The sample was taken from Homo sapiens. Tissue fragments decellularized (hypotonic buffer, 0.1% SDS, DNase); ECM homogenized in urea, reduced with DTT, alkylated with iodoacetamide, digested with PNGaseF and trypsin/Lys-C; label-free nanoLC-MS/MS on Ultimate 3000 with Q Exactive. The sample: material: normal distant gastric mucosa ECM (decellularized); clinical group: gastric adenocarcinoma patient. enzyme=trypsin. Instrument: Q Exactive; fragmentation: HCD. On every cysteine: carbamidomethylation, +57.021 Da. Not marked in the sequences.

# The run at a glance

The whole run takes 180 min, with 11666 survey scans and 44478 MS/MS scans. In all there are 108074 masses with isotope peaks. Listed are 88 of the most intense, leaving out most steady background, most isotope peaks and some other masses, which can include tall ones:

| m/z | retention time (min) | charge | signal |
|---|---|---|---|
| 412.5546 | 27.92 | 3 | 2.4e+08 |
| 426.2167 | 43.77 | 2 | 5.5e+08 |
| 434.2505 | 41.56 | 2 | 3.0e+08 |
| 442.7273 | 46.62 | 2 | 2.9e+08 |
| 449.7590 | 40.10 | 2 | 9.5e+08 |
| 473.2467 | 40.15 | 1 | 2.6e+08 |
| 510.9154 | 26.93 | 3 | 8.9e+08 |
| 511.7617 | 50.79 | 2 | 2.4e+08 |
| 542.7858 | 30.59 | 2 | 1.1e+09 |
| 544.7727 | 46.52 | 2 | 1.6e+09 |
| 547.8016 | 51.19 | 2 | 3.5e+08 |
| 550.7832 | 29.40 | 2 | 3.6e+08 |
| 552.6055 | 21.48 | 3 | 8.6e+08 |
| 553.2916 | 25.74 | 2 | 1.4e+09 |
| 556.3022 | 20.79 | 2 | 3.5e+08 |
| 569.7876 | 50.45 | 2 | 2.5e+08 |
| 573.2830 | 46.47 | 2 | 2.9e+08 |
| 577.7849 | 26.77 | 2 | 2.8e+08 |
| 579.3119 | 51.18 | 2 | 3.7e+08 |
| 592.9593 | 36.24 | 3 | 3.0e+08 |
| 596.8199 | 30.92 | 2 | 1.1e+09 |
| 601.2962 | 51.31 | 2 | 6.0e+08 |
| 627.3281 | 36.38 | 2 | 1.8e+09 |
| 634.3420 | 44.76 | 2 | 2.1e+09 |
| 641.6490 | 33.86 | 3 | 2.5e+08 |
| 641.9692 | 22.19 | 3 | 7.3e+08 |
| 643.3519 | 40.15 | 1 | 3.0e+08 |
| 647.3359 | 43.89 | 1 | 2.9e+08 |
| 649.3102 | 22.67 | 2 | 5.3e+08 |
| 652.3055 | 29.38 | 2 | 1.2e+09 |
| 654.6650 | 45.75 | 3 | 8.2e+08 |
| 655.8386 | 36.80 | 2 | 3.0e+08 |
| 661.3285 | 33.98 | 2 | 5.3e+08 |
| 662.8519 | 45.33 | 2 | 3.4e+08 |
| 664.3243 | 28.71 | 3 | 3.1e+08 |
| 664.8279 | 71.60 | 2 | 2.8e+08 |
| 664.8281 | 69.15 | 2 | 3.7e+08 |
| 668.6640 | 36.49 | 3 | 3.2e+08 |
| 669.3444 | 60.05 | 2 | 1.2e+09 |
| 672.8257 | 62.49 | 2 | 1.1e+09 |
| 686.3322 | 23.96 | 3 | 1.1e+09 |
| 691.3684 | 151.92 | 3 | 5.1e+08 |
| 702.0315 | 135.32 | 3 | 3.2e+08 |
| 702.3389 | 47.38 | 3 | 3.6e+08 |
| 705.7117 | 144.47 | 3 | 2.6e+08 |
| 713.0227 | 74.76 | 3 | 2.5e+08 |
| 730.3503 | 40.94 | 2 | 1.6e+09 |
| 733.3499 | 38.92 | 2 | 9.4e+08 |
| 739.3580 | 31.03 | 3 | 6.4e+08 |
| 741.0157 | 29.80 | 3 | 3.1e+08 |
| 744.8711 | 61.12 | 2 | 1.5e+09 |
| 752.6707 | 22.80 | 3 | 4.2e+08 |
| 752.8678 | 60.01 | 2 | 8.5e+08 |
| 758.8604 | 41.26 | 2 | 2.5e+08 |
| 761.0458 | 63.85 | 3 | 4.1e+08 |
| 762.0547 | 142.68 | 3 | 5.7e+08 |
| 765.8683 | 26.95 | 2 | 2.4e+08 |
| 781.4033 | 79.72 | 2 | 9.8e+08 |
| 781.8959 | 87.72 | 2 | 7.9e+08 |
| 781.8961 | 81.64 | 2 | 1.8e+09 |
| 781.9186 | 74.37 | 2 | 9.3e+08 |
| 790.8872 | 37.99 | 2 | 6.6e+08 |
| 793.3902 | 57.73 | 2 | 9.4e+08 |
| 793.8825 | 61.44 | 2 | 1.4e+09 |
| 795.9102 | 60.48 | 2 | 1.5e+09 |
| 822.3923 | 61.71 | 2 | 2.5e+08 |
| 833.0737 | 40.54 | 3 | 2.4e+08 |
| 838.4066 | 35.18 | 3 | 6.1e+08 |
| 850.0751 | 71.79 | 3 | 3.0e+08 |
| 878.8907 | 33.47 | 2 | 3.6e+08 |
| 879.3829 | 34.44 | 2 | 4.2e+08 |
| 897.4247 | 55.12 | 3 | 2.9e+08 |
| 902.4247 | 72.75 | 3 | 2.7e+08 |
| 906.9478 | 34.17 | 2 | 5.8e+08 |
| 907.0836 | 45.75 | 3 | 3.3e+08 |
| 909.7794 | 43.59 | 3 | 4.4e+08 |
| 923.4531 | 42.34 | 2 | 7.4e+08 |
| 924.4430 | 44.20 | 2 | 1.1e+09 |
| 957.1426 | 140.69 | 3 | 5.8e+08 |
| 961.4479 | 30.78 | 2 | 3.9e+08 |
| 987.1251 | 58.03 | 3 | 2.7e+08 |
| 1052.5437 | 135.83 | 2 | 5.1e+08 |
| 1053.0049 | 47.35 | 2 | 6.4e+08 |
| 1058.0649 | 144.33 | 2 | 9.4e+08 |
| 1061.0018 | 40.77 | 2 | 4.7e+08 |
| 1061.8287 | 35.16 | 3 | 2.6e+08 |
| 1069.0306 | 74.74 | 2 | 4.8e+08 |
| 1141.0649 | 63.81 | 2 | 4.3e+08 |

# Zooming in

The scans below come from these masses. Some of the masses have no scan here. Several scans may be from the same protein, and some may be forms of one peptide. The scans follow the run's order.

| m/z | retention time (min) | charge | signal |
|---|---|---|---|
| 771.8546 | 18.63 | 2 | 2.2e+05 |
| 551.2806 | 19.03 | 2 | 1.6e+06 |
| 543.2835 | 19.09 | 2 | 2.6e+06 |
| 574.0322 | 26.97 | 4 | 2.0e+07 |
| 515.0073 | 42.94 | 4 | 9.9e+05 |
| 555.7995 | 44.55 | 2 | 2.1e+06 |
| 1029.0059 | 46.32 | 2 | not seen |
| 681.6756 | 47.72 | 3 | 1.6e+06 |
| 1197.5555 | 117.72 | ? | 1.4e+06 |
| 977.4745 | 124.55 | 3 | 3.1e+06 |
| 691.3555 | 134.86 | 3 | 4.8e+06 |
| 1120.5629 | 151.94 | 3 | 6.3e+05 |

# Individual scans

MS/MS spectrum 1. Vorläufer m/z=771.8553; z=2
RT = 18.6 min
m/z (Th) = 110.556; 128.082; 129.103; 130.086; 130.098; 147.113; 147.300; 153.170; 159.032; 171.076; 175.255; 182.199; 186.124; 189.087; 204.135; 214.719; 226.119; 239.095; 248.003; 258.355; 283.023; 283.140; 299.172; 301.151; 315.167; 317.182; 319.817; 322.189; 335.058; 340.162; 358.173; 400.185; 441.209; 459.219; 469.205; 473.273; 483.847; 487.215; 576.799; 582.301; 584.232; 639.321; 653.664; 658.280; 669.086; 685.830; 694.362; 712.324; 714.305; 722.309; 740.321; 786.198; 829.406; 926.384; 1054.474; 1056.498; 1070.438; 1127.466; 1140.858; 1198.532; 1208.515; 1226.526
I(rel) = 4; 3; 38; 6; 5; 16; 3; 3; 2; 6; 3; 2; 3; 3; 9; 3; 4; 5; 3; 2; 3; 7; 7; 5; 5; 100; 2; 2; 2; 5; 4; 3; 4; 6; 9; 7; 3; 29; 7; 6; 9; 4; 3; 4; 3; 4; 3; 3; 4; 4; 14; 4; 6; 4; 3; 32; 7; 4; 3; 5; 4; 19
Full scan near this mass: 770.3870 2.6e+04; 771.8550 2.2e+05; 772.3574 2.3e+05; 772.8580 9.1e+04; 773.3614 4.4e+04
Fragment matches: y1 +K 147.11, y2 +G 204.14, y3 +P[+15.9949] 317.18, y5 +GV 473.27, y9 829.41, y12 +P[+15.9949]GG 1056.50, y15(2+) +KGE 685.83, b3 +GDK 301.15, b4 +G 358.17, b5 +E 487.22, b8 +P[+15.9949]GG 714.31, b12 1070.44, b13 +G 1127.47, b14 +V 1226.53, y1-H2O 129.10, y1-NH3 130.09, y2-H2O 186.12, y3-H2O 299.17, b3-H2O 283.14, b4-H2O 340.16, b5-H2O 469.21, b14-H2O 1208.52, a5 459.22, a14 1198.53, int(P[+15.9949]G) 171.08, int(KGE) 315.17
Possible peptides:
#1 GDKGEP[+15.9949]GGP[+15.9949]GADGVP[+15.9949]GK [70%]

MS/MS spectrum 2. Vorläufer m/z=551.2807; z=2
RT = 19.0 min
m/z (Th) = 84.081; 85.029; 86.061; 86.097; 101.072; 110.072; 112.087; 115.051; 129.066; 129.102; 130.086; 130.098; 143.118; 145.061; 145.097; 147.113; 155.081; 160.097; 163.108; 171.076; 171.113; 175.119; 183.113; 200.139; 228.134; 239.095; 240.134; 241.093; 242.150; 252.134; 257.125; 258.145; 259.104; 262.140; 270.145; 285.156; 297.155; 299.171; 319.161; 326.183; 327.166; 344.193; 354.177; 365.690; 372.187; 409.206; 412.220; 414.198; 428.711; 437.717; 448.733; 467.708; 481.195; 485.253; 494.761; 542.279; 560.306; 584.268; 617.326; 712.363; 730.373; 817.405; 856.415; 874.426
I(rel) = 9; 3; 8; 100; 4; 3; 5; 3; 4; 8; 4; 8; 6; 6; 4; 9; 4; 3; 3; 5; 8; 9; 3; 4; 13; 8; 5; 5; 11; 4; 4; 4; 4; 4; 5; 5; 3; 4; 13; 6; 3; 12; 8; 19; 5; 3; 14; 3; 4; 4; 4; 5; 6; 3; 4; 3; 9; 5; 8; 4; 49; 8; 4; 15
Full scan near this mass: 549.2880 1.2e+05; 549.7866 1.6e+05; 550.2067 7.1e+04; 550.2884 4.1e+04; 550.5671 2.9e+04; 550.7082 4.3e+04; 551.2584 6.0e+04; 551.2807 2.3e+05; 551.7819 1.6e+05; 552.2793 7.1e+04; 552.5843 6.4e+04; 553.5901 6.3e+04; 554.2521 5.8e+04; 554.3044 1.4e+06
Fragment matches: y1 +K 147.11, y2 +D 262.14, y3 +G 319.16, y5 +P[+15.9949]K 560.31, y6 +G 617.33, y7 +P[+15.9949] 730.37, y7(2+) 365.69, y8 +S 817.41, y8(2+) 409.21, y9 +G 874.43, y9(2+) 437.72, b2 +GG 115.05, b3 +L 228.13, b4 +G 285.16, b5 +S 372.19, y1-H2O 129.10, y1-NH3 130.09, y7-H2O 712.36, y9-H2O 856.42, y9-H2O(2+) 428.71, y10-H2O(2+) 485.25, b5-H2O 354.18, a3 200.14, a5 344.19, p-H2O(2+) 542.28, int(GL-CO) 143.12, int(GS) 145.06, int(P[+15.9949]G) 171.08, int(GL) 171.11, int(LGS-H2O) 240.13, int(P[+15.9949]K) 242.15, int(LGS) 258.15, int(GP[+15.9949]K) 299.17, int(P[+15.9949]GP[+15.9949]K) 412.22, int(P[+15.9949]KGD) 414.20, int(P[+15.9949]GP[+15.9949]KGD) 584.27, immonium K-NH3 84.08, immonium L/I 86.10
Possible peptides:
#1 GGLGSP[+15.9949]GP[+15.9949]KGDK [75%]

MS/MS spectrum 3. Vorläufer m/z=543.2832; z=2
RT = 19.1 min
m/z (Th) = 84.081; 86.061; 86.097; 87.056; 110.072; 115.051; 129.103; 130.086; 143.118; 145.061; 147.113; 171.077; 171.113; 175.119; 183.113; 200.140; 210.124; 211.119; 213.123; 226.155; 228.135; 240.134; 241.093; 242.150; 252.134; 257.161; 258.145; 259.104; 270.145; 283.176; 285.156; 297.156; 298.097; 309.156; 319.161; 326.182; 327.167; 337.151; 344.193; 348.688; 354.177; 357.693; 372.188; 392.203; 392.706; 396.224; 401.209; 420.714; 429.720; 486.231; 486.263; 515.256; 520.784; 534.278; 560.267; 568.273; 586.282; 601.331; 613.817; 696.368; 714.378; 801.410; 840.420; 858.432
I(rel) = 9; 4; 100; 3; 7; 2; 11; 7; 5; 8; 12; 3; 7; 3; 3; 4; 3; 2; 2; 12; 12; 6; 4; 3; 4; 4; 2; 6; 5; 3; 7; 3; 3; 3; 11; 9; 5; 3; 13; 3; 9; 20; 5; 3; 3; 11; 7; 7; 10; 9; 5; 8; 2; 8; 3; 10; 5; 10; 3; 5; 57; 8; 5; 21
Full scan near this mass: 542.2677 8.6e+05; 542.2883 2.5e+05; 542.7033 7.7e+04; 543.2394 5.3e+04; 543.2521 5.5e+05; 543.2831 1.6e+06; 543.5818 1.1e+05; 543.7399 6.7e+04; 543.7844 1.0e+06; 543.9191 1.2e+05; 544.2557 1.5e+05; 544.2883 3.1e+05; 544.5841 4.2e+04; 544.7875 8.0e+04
Fragment matches: y1 +K 147.11, y3 +GD 319.16, y6 +GPK 601.33, y7 +P[+15.9949] 714.38, y7(2+) 357.69, y8 +S 801.41, y8(2+) 401.21, y9 +G 858.43, y9(2+) 429.72, y10(2+) +L 486.26, b2 +GG 115.05, b3 +L 228.14, b4 +G 285.16, b5 +S 372.19, y1-H2O 129.10, y1-NH3 130.09, y7-H2O 696.37, y7-H2O(2+) 348.69, y8-H2O(2+) 392.20, y9-H2O 840.42, y9-H2O(2+) 420.71, b3-H2O 210.12, b5-H2O 354.18, a2 87.06, a3 200.14, a4 257.16, a5 344.19, p-H2O(2+) 534.28, int(GL-CO) 143.12, int(GS) 145.06, int(P[+15.9949]G) 171.08, int(GL) 171.11, int(PK) 226.16, int(LGS-H2O) 240.13, int(LGS) 258.15, int(GPK) 283.18, int(P[+15.9949]GPK) 396.22, int(P[+15.9949]GPKGD) 568.27, immonium K-NH3 84.08, immonium L/I 86.10
Possible peptides:
#1 GGLGSP[+15.9949]GPKGDK [75%]

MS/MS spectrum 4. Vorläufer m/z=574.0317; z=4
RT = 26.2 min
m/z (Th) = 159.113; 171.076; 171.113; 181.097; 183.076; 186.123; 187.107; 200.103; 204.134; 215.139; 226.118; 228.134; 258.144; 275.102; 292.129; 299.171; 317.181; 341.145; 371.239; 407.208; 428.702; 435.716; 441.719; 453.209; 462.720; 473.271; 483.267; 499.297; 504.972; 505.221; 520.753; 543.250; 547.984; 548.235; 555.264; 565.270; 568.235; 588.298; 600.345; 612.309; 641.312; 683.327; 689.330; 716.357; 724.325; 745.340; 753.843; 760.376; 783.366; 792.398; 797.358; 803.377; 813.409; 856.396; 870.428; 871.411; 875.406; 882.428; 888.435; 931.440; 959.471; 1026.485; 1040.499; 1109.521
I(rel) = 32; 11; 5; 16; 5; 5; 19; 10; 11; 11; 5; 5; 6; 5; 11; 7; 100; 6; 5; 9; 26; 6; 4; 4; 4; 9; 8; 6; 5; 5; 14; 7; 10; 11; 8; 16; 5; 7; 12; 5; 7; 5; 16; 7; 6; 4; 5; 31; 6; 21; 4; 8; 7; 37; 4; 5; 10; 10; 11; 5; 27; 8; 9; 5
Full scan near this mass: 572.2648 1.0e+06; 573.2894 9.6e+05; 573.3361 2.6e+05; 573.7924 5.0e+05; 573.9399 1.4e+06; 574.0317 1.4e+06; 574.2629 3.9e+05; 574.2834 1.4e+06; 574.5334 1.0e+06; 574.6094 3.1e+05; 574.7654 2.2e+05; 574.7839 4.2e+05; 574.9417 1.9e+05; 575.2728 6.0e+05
Fragment matches: y2 +GK 204.13, y3 +P[+15.9949] 317.18, y5 +GV 473.27, y6 +D 588.30, y8 +GA 716.36, y9 +P 813.41, y9(2+) 407.21, y10 +G 870.43, y10(2+) 435.72, y12 +P[+15.9949]G 1040.50, y12(2+) 520.75, y21(3+) 641.31, y23(3+) +GS 689.33, b3 +GGL 228.13, y2-H2O 186.12, y2-NH3 187.11, y3-H2O 299.17, int(PGA) 226.12, int(LGS) 258.14, int(PGAD) 341.15, int(P[+15.9949]GGPGA) 453.21
Possible peptides:
#1 GGLGSP[+15.9949]GPKGDKGEP[+15.9949]GGPGADGVP[+15.9949]GK [35%]

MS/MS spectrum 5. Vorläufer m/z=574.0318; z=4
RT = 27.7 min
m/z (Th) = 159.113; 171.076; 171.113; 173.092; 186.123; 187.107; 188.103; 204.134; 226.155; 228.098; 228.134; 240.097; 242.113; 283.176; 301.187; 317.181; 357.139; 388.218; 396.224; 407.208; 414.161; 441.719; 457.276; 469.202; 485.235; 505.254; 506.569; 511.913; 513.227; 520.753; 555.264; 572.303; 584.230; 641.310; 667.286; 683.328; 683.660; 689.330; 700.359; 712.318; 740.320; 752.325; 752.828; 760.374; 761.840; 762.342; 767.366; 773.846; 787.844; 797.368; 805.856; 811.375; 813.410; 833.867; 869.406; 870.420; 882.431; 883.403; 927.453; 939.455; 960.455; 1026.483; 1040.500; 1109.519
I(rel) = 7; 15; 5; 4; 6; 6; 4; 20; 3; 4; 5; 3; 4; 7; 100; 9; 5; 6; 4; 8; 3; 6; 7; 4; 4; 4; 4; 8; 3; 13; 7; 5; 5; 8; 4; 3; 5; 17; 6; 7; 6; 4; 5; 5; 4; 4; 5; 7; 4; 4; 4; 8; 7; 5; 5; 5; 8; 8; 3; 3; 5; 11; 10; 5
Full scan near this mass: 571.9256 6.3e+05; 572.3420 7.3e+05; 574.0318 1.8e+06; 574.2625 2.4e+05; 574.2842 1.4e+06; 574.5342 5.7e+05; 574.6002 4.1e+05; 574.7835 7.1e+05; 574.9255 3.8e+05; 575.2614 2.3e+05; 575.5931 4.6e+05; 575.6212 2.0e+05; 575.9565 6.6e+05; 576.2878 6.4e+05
Fragment matches: y2 +GK 204.13, y3 +P 301.19, y5 +GV 457.28, y6 +D 572.30, y8 +GA 700.36, y9 +P[+15.9949] 813.41, y9(2+) 407.21, y11 +GG 927.45, y12 +P[+15.9949] 1040.50, y12(2+) 520.75, y21(3+) 641.31, y23(3+) +GS 689.33, b3 +GGL 228.13, b6 +GSP[+15.9949] 485.24, b11 939.46, y2-H2O 186.12, y2-NH3 187.11, y3-H2O 283.18, int(P[+15.9949]G) 171.08, int(GL) 171.11, int(PK) 226.16, int(P[+15.9949]GG) 228.10, int(P[+15.9949]GA) 242.11, int(GEP[+15.9949]G) 357.14, int(P[+15.9949]GPK) 396.22, int(P[+15.9949]GADG) 414.16, int(P[+15.9949]GGP[+15.9949]GA) 469.20, int(P[+15.9949]GADGV) 513.23
Possible peptides:
#1 GGLGSP[+15.9949]GPKGDKGEP[+15.9949]GGP[+15.9949]GADGVPGK [80%]

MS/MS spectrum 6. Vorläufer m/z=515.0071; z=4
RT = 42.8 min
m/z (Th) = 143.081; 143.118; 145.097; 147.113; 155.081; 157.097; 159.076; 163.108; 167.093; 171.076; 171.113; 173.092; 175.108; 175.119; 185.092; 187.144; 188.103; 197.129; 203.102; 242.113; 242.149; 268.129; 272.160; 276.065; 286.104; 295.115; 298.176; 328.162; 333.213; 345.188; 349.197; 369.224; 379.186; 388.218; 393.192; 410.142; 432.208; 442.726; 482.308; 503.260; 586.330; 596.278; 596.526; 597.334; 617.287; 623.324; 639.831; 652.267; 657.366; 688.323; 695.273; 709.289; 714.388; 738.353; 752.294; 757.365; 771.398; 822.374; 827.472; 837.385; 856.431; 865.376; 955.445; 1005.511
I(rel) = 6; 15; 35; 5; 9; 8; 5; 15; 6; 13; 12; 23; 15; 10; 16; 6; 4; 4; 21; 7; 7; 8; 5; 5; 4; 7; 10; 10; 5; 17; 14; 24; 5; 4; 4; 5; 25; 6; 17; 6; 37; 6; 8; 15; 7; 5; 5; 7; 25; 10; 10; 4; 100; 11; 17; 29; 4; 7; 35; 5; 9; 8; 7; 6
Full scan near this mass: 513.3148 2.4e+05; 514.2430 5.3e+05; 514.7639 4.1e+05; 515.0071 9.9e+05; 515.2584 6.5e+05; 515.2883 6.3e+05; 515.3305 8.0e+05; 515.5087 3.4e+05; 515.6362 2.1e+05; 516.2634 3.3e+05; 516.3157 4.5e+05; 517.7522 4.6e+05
Fragment matches: y1 +K 147.11, y4 +P[+15.9949]GD 432.21, y6 +GQ 617.29, y7 +A 688.32, y8(2+) +P 393.19, y10 +P[+15.9949]G 955.45, b8 738.35, b11 +PIG 1005.51, b11(2+) 503.26, a3 242.11
Possible peptides:
#1 DGPRGPTGPIGPP[+15.9949]GPAGQP[+15.9949]GDK [40%]

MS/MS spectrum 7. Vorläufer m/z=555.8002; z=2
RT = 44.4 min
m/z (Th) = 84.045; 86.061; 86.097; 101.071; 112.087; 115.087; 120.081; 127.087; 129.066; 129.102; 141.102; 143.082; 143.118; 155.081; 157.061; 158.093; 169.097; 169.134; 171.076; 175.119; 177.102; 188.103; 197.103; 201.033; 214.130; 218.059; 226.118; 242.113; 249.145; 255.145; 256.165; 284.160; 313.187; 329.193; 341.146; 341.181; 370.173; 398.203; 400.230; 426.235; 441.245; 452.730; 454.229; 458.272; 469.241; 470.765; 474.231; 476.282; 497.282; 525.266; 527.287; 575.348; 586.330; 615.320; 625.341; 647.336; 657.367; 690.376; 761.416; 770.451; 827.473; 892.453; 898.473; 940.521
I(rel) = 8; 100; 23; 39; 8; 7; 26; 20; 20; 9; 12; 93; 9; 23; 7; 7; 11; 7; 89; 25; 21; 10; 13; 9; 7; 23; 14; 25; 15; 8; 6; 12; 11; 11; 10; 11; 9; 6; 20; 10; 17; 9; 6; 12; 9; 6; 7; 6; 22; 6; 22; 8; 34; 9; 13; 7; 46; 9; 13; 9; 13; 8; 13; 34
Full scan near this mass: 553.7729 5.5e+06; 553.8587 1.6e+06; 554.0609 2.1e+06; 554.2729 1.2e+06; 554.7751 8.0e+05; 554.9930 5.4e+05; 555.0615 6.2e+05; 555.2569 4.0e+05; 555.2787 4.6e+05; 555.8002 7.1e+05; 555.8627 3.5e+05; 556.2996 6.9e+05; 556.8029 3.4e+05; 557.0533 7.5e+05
Fragment matches: y1 +R 175.12, y4 +P[+15.9949]GL 458.27, y6 +GA 586.33, y7 +A 657.37, y8 +L 770.45, y9 +G 827.47, y10 +P[+15.9949] 940.52, y10(2+) 470.77, y11(2+) +P[+15.9949] 527.29, b2 +GP[+15.9949] 171.08, b4 +P[+15.9949]G 341.15, b5 +L 454.23, b6 +A 525.27, y1-NH3 158.09, y4-NH3 441.25, a2 143.08, a5 426.24, int(AG-CO) 101.07, int(AG) 129.07, int(GAP[+15.9949]) 242.11, int(P[+15.9949]GL) 284.16, int(LAGA) 313.19, immonium L/I 86.10, immonium R-NH3 112.09
Possible peptides:
#1 GP[+15.9949]P[+15.9949]GLAGAP[+15.9949]GLR [75%]

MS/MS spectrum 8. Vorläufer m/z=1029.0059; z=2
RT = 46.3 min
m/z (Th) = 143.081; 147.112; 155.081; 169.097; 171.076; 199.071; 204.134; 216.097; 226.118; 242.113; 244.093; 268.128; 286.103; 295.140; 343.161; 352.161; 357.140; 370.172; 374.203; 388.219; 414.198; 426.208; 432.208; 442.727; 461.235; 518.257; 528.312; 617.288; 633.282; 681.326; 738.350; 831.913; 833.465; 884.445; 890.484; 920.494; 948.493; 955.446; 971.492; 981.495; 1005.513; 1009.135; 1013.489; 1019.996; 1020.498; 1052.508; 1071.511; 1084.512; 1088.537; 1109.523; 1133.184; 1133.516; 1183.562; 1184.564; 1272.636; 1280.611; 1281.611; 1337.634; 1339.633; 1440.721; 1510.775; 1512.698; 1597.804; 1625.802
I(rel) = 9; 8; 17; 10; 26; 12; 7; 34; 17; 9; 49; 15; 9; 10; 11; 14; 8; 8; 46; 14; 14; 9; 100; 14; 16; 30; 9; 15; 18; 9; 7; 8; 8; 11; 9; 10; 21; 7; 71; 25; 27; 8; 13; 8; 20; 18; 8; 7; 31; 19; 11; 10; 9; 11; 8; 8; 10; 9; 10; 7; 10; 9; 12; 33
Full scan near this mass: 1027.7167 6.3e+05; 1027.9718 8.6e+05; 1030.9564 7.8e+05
Fragment matches: y1 +K 147.11, y4 +P[+15.9949]GD 432.21, y6 +GQ 617.29, y10 955.45, y11 +P 1052.51, y12 +G 1109.52, y21(2+) 971.49, b4 426.21, b7 +GPT 681.33, b8 +G 738.35, b10 +PI 948.49, b11 +G 1005.51, b14 +PP[+15.9949]G 1272.64, b16 +PA 1440.72, b18 +GQ 1625.80, y4-H2O 414.20, a3 242.11, a10 920.49, a18 1597.80, p-H2O(2+) 1020.00, p-NH3(2+) 1020.50, int(GPA) 226.12, int(GPP[+15.9949]) 268.13, int(P[+15.9949]GD) 286.10, int(AGQP[+15.9949]) 370.17
Possible peptides:
#1 DGPRGPTGPIGPP[+15.9949]GPAGQP[+15.9949]GDK [70%]

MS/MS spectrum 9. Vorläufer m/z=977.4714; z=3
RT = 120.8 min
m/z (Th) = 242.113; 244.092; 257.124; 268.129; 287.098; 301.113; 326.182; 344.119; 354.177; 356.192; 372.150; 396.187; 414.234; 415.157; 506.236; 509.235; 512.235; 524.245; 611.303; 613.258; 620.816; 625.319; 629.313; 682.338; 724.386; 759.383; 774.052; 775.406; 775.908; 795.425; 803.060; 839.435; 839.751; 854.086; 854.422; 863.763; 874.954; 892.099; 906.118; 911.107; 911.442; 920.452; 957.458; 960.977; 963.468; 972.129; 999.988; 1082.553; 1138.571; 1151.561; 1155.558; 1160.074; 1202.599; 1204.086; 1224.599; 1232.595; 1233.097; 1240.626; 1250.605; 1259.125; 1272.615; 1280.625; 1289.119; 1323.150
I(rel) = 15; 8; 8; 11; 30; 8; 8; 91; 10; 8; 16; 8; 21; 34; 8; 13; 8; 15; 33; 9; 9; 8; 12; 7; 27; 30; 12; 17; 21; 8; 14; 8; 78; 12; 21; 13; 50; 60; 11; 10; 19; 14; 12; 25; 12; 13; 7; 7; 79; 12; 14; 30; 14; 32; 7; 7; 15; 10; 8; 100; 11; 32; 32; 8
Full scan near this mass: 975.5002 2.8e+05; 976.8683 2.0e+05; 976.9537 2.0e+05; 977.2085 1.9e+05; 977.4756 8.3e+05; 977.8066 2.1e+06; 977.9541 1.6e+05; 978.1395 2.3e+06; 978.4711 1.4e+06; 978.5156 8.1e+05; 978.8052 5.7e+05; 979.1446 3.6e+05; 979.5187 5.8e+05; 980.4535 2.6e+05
Fragment matches: y4 414.23, y13 1240.63, y13(2+) 620.82, y19(2+) 920.45, y25(2+) 1155.56, y26(2+) +P 1204.09, y27(2+) +G 1232.60, y28(2+) +P[+15.9949] 1289.12, y30(3+) +GP 911.11, b4 257.12, b5 +P 354.18, b7 +P[+15.9949]G 524.25, y19-H2O(2+) 911.44, b7-H2O 506.24, a5 326.18, y27(2+) M+1 1233.10
Possible peptides:
#1 GAAGPP[+15.9949]GPP[+15.9949]GAAGTP[+15.9949]GLQGMP[+15.9949]GERGGLGSP[+15.9949]GPK [30%]
#2 GAAGPP[+15.9949]GPP[+15.9949]GAAGTPGLQGM[+15.9949]P[+15.9949]GERGGLGSP[+15.9949]GPK [5%]

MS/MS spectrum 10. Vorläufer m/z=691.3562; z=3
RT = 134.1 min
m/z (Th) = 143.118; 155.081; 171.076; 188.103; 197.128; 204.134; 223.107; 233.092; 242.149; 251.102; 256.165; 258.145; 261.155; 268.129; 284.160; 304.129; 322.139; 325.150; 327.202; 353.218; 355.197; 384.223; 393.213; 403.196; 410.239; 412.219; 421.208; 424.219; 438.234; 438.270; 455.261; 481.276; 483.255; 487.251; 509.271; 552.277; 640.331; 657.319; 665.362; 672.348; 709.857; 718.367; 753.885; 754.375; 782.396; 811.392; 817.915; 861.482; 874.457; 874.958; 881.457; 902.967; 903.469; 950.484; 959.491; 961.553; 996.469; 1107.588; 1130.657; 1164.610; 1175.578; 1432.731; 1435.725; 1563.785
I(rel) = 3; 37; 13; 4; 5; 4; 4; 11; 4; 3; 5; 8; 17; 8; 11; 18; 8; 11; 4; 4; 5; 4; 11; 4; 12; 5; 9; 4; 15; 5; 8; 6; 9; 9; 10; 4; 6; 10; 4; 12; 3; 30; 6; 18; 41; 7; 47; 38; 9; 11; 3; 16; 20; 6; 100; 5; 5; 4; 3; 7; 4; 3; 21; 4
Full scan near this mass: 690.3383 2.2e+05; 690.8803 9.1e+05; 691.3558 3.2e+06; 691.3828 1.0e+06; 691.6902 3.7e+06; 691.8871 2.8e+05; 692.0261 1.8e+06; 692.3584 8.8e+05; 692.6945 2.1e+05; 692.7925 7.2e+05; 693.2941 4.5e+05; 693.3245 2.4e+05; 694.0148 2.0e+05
Fragment matches: y2 +GK 204.13, y3 +G 261.16, y5 +PE 487.25, y7 +P[+15.9949]G 657.32, y8 +P 754.38, y9 +G 811.39, y12 +GGA 996.47, y16 1435.73, y16(2+) 718.37, y17(2+) +A 753.89, y18 +G 1563.79, y18(2+) 782.40, y19(2+) +A 817.92, y20(2+) +L 874.46, y21(2+) +G 902.97, y22(2+) +P[+15.9949] 959.49, y23(3+) +P 672.35, b2 +GP 155.08, b3 +P[+15.9949] 268.13, b4 +G 325.15, b5 +L 438.23, b6 +A 509.27, y16-NH3(2+) 709.86, y22-H2O(2+) 950.48, a5 410.24, a6 481.28, int(P[+15.9949]G) 171.08, int(GLA) 242.15, int(P[+15.9949]GL) 284.16, int(P[+15.9949]GLA) 355.20, int(P[+15.9949]GLAG) 412.22, int(P[+15.9949]GLAGA) 483.26, y20(2+) M+1 874.96, y21(2+) M+1 903.47
Possible peptides:
#1 GPP[+15.9949]GLAGAP[+15.9949]GLRGGAGPP[+15.9949]GPEGGK [75%]

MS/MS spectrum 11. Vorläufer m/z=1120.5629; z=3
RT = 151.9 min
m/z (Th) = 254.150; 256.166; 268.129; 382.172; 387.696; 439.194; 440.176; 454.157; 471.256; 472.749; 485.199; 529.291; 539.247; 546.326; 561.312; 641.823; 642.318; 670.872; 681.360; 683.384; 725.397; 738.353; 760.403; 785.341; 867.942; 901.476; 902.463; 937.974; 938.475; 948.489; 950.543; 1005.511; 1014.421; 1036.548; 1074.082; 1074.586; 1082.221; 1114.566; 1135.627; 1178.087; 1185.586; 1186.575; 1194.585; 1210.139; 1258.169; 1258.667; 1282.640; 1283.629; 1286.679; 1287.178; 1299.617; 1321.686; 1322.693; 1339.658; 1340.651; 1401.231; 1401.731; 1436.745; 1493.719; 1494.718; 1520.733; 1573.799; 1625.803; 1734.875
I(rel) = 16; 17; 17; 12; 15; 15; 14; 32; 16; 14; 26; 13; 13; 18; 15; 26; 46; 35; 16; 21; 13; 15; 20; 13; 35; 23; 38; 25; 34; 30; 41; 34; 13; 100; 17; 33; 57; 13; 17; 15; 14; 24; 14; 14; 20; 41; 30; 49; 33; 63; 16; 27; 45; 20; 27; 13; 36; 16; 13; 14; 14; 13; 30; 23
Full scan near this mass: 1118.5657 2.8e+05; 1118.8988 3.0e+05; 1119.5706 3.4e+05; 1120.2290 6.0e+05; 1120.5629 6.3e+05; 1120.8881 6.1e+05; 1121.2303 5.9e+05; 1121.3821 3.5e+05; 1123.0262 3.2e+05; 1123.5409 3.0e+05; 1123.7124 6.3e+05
Fragment matches: y7 683.38, y10 +PGL 950.54, y13 +GGA 1135.63, y15 +GE 1321.69, y16(2+) +K 725.40, y19 +P[+15.9949]GD 1734.88, y19(2+) 867.94, y26(2+) 1178.09, y36(3+) 1082.22, b8 738.35, b10 +PI 948.49, b11 +G 1005.51, b18 1625.80, p-H2O(3+) 1114.57
Possible peptides:
#1 DGPRGPTGPIGPP[+15.9949]GPAGQP[+15.9949]GDKGEGGAPGLP[+15.9949]GIAGPR [30%]

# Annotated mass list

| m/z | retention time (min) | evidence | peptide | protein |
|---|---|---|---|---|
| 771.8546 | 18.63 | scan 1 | GDKGEP[+15.9949]GGP[+15.9949]GADGVP[+15.9949]GK (uncertain) | COL3A1, if the peptide is right |
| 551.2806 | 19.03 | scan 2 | GGLGSP[+15.9949]GP[+15.9949]KGDK (uncertain) | COL3A1, if the peptide is right |
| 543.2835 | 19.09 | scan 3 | GGLGSP[+15.9949]GPKGDK (uncertain) | COL3A1, if the peptide is right |
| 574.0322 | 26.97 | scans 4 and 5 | GGLGSP[+15.9949]GPKGDKGEP[+15.9949]GGP[+15.9949]GADGVPGK (uncertain) | COL3A1, if the peptide is right |
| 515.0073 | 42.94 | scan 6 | DGPRGPTGPIGPP[+15.9949]GPAGQP[+15.9949]GDK (only a guess) | COL3A1, if the peptide is right |
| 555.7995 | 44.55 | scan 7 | GP[+15.9949]P[+15.9949]GLAGAP[+15.9949]GLR (uncertain) | COL3A1, if the peptide is right |
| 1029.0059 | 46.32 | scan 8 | DGPRGPTGPIGPP[+15.9949]GPAGQP[+15.9949]GDK (uncertain) | COL3A1, if the peptide is right |
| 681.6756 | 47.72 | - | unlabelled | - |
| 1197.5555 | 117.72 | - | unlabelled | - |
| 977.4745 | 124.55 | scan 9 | GAAGPP[+15.9949]GPP[+15.9949]GAAGTP[+15.9949]GLQGMP[+15.9949]GERGGLGSP[+15.9949]GPK (only a guess) | COL3A1, if the peptide is right |
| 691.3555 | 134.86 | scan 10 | GPP[+15.9949]GLAGAP[+15.9949]GLRGGAGPP[+15.9949]GPEGGK (uncertain) | COL3A1, if the peptide is right |
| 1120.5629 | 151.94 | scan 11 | DGPRGPTGPIGPP[+15.9949]GPAGQP[+15.9949]GDKGEGGAPGLP[+15.9949]GIAGPR (only a guess) | COL3A1, if the peptide is right |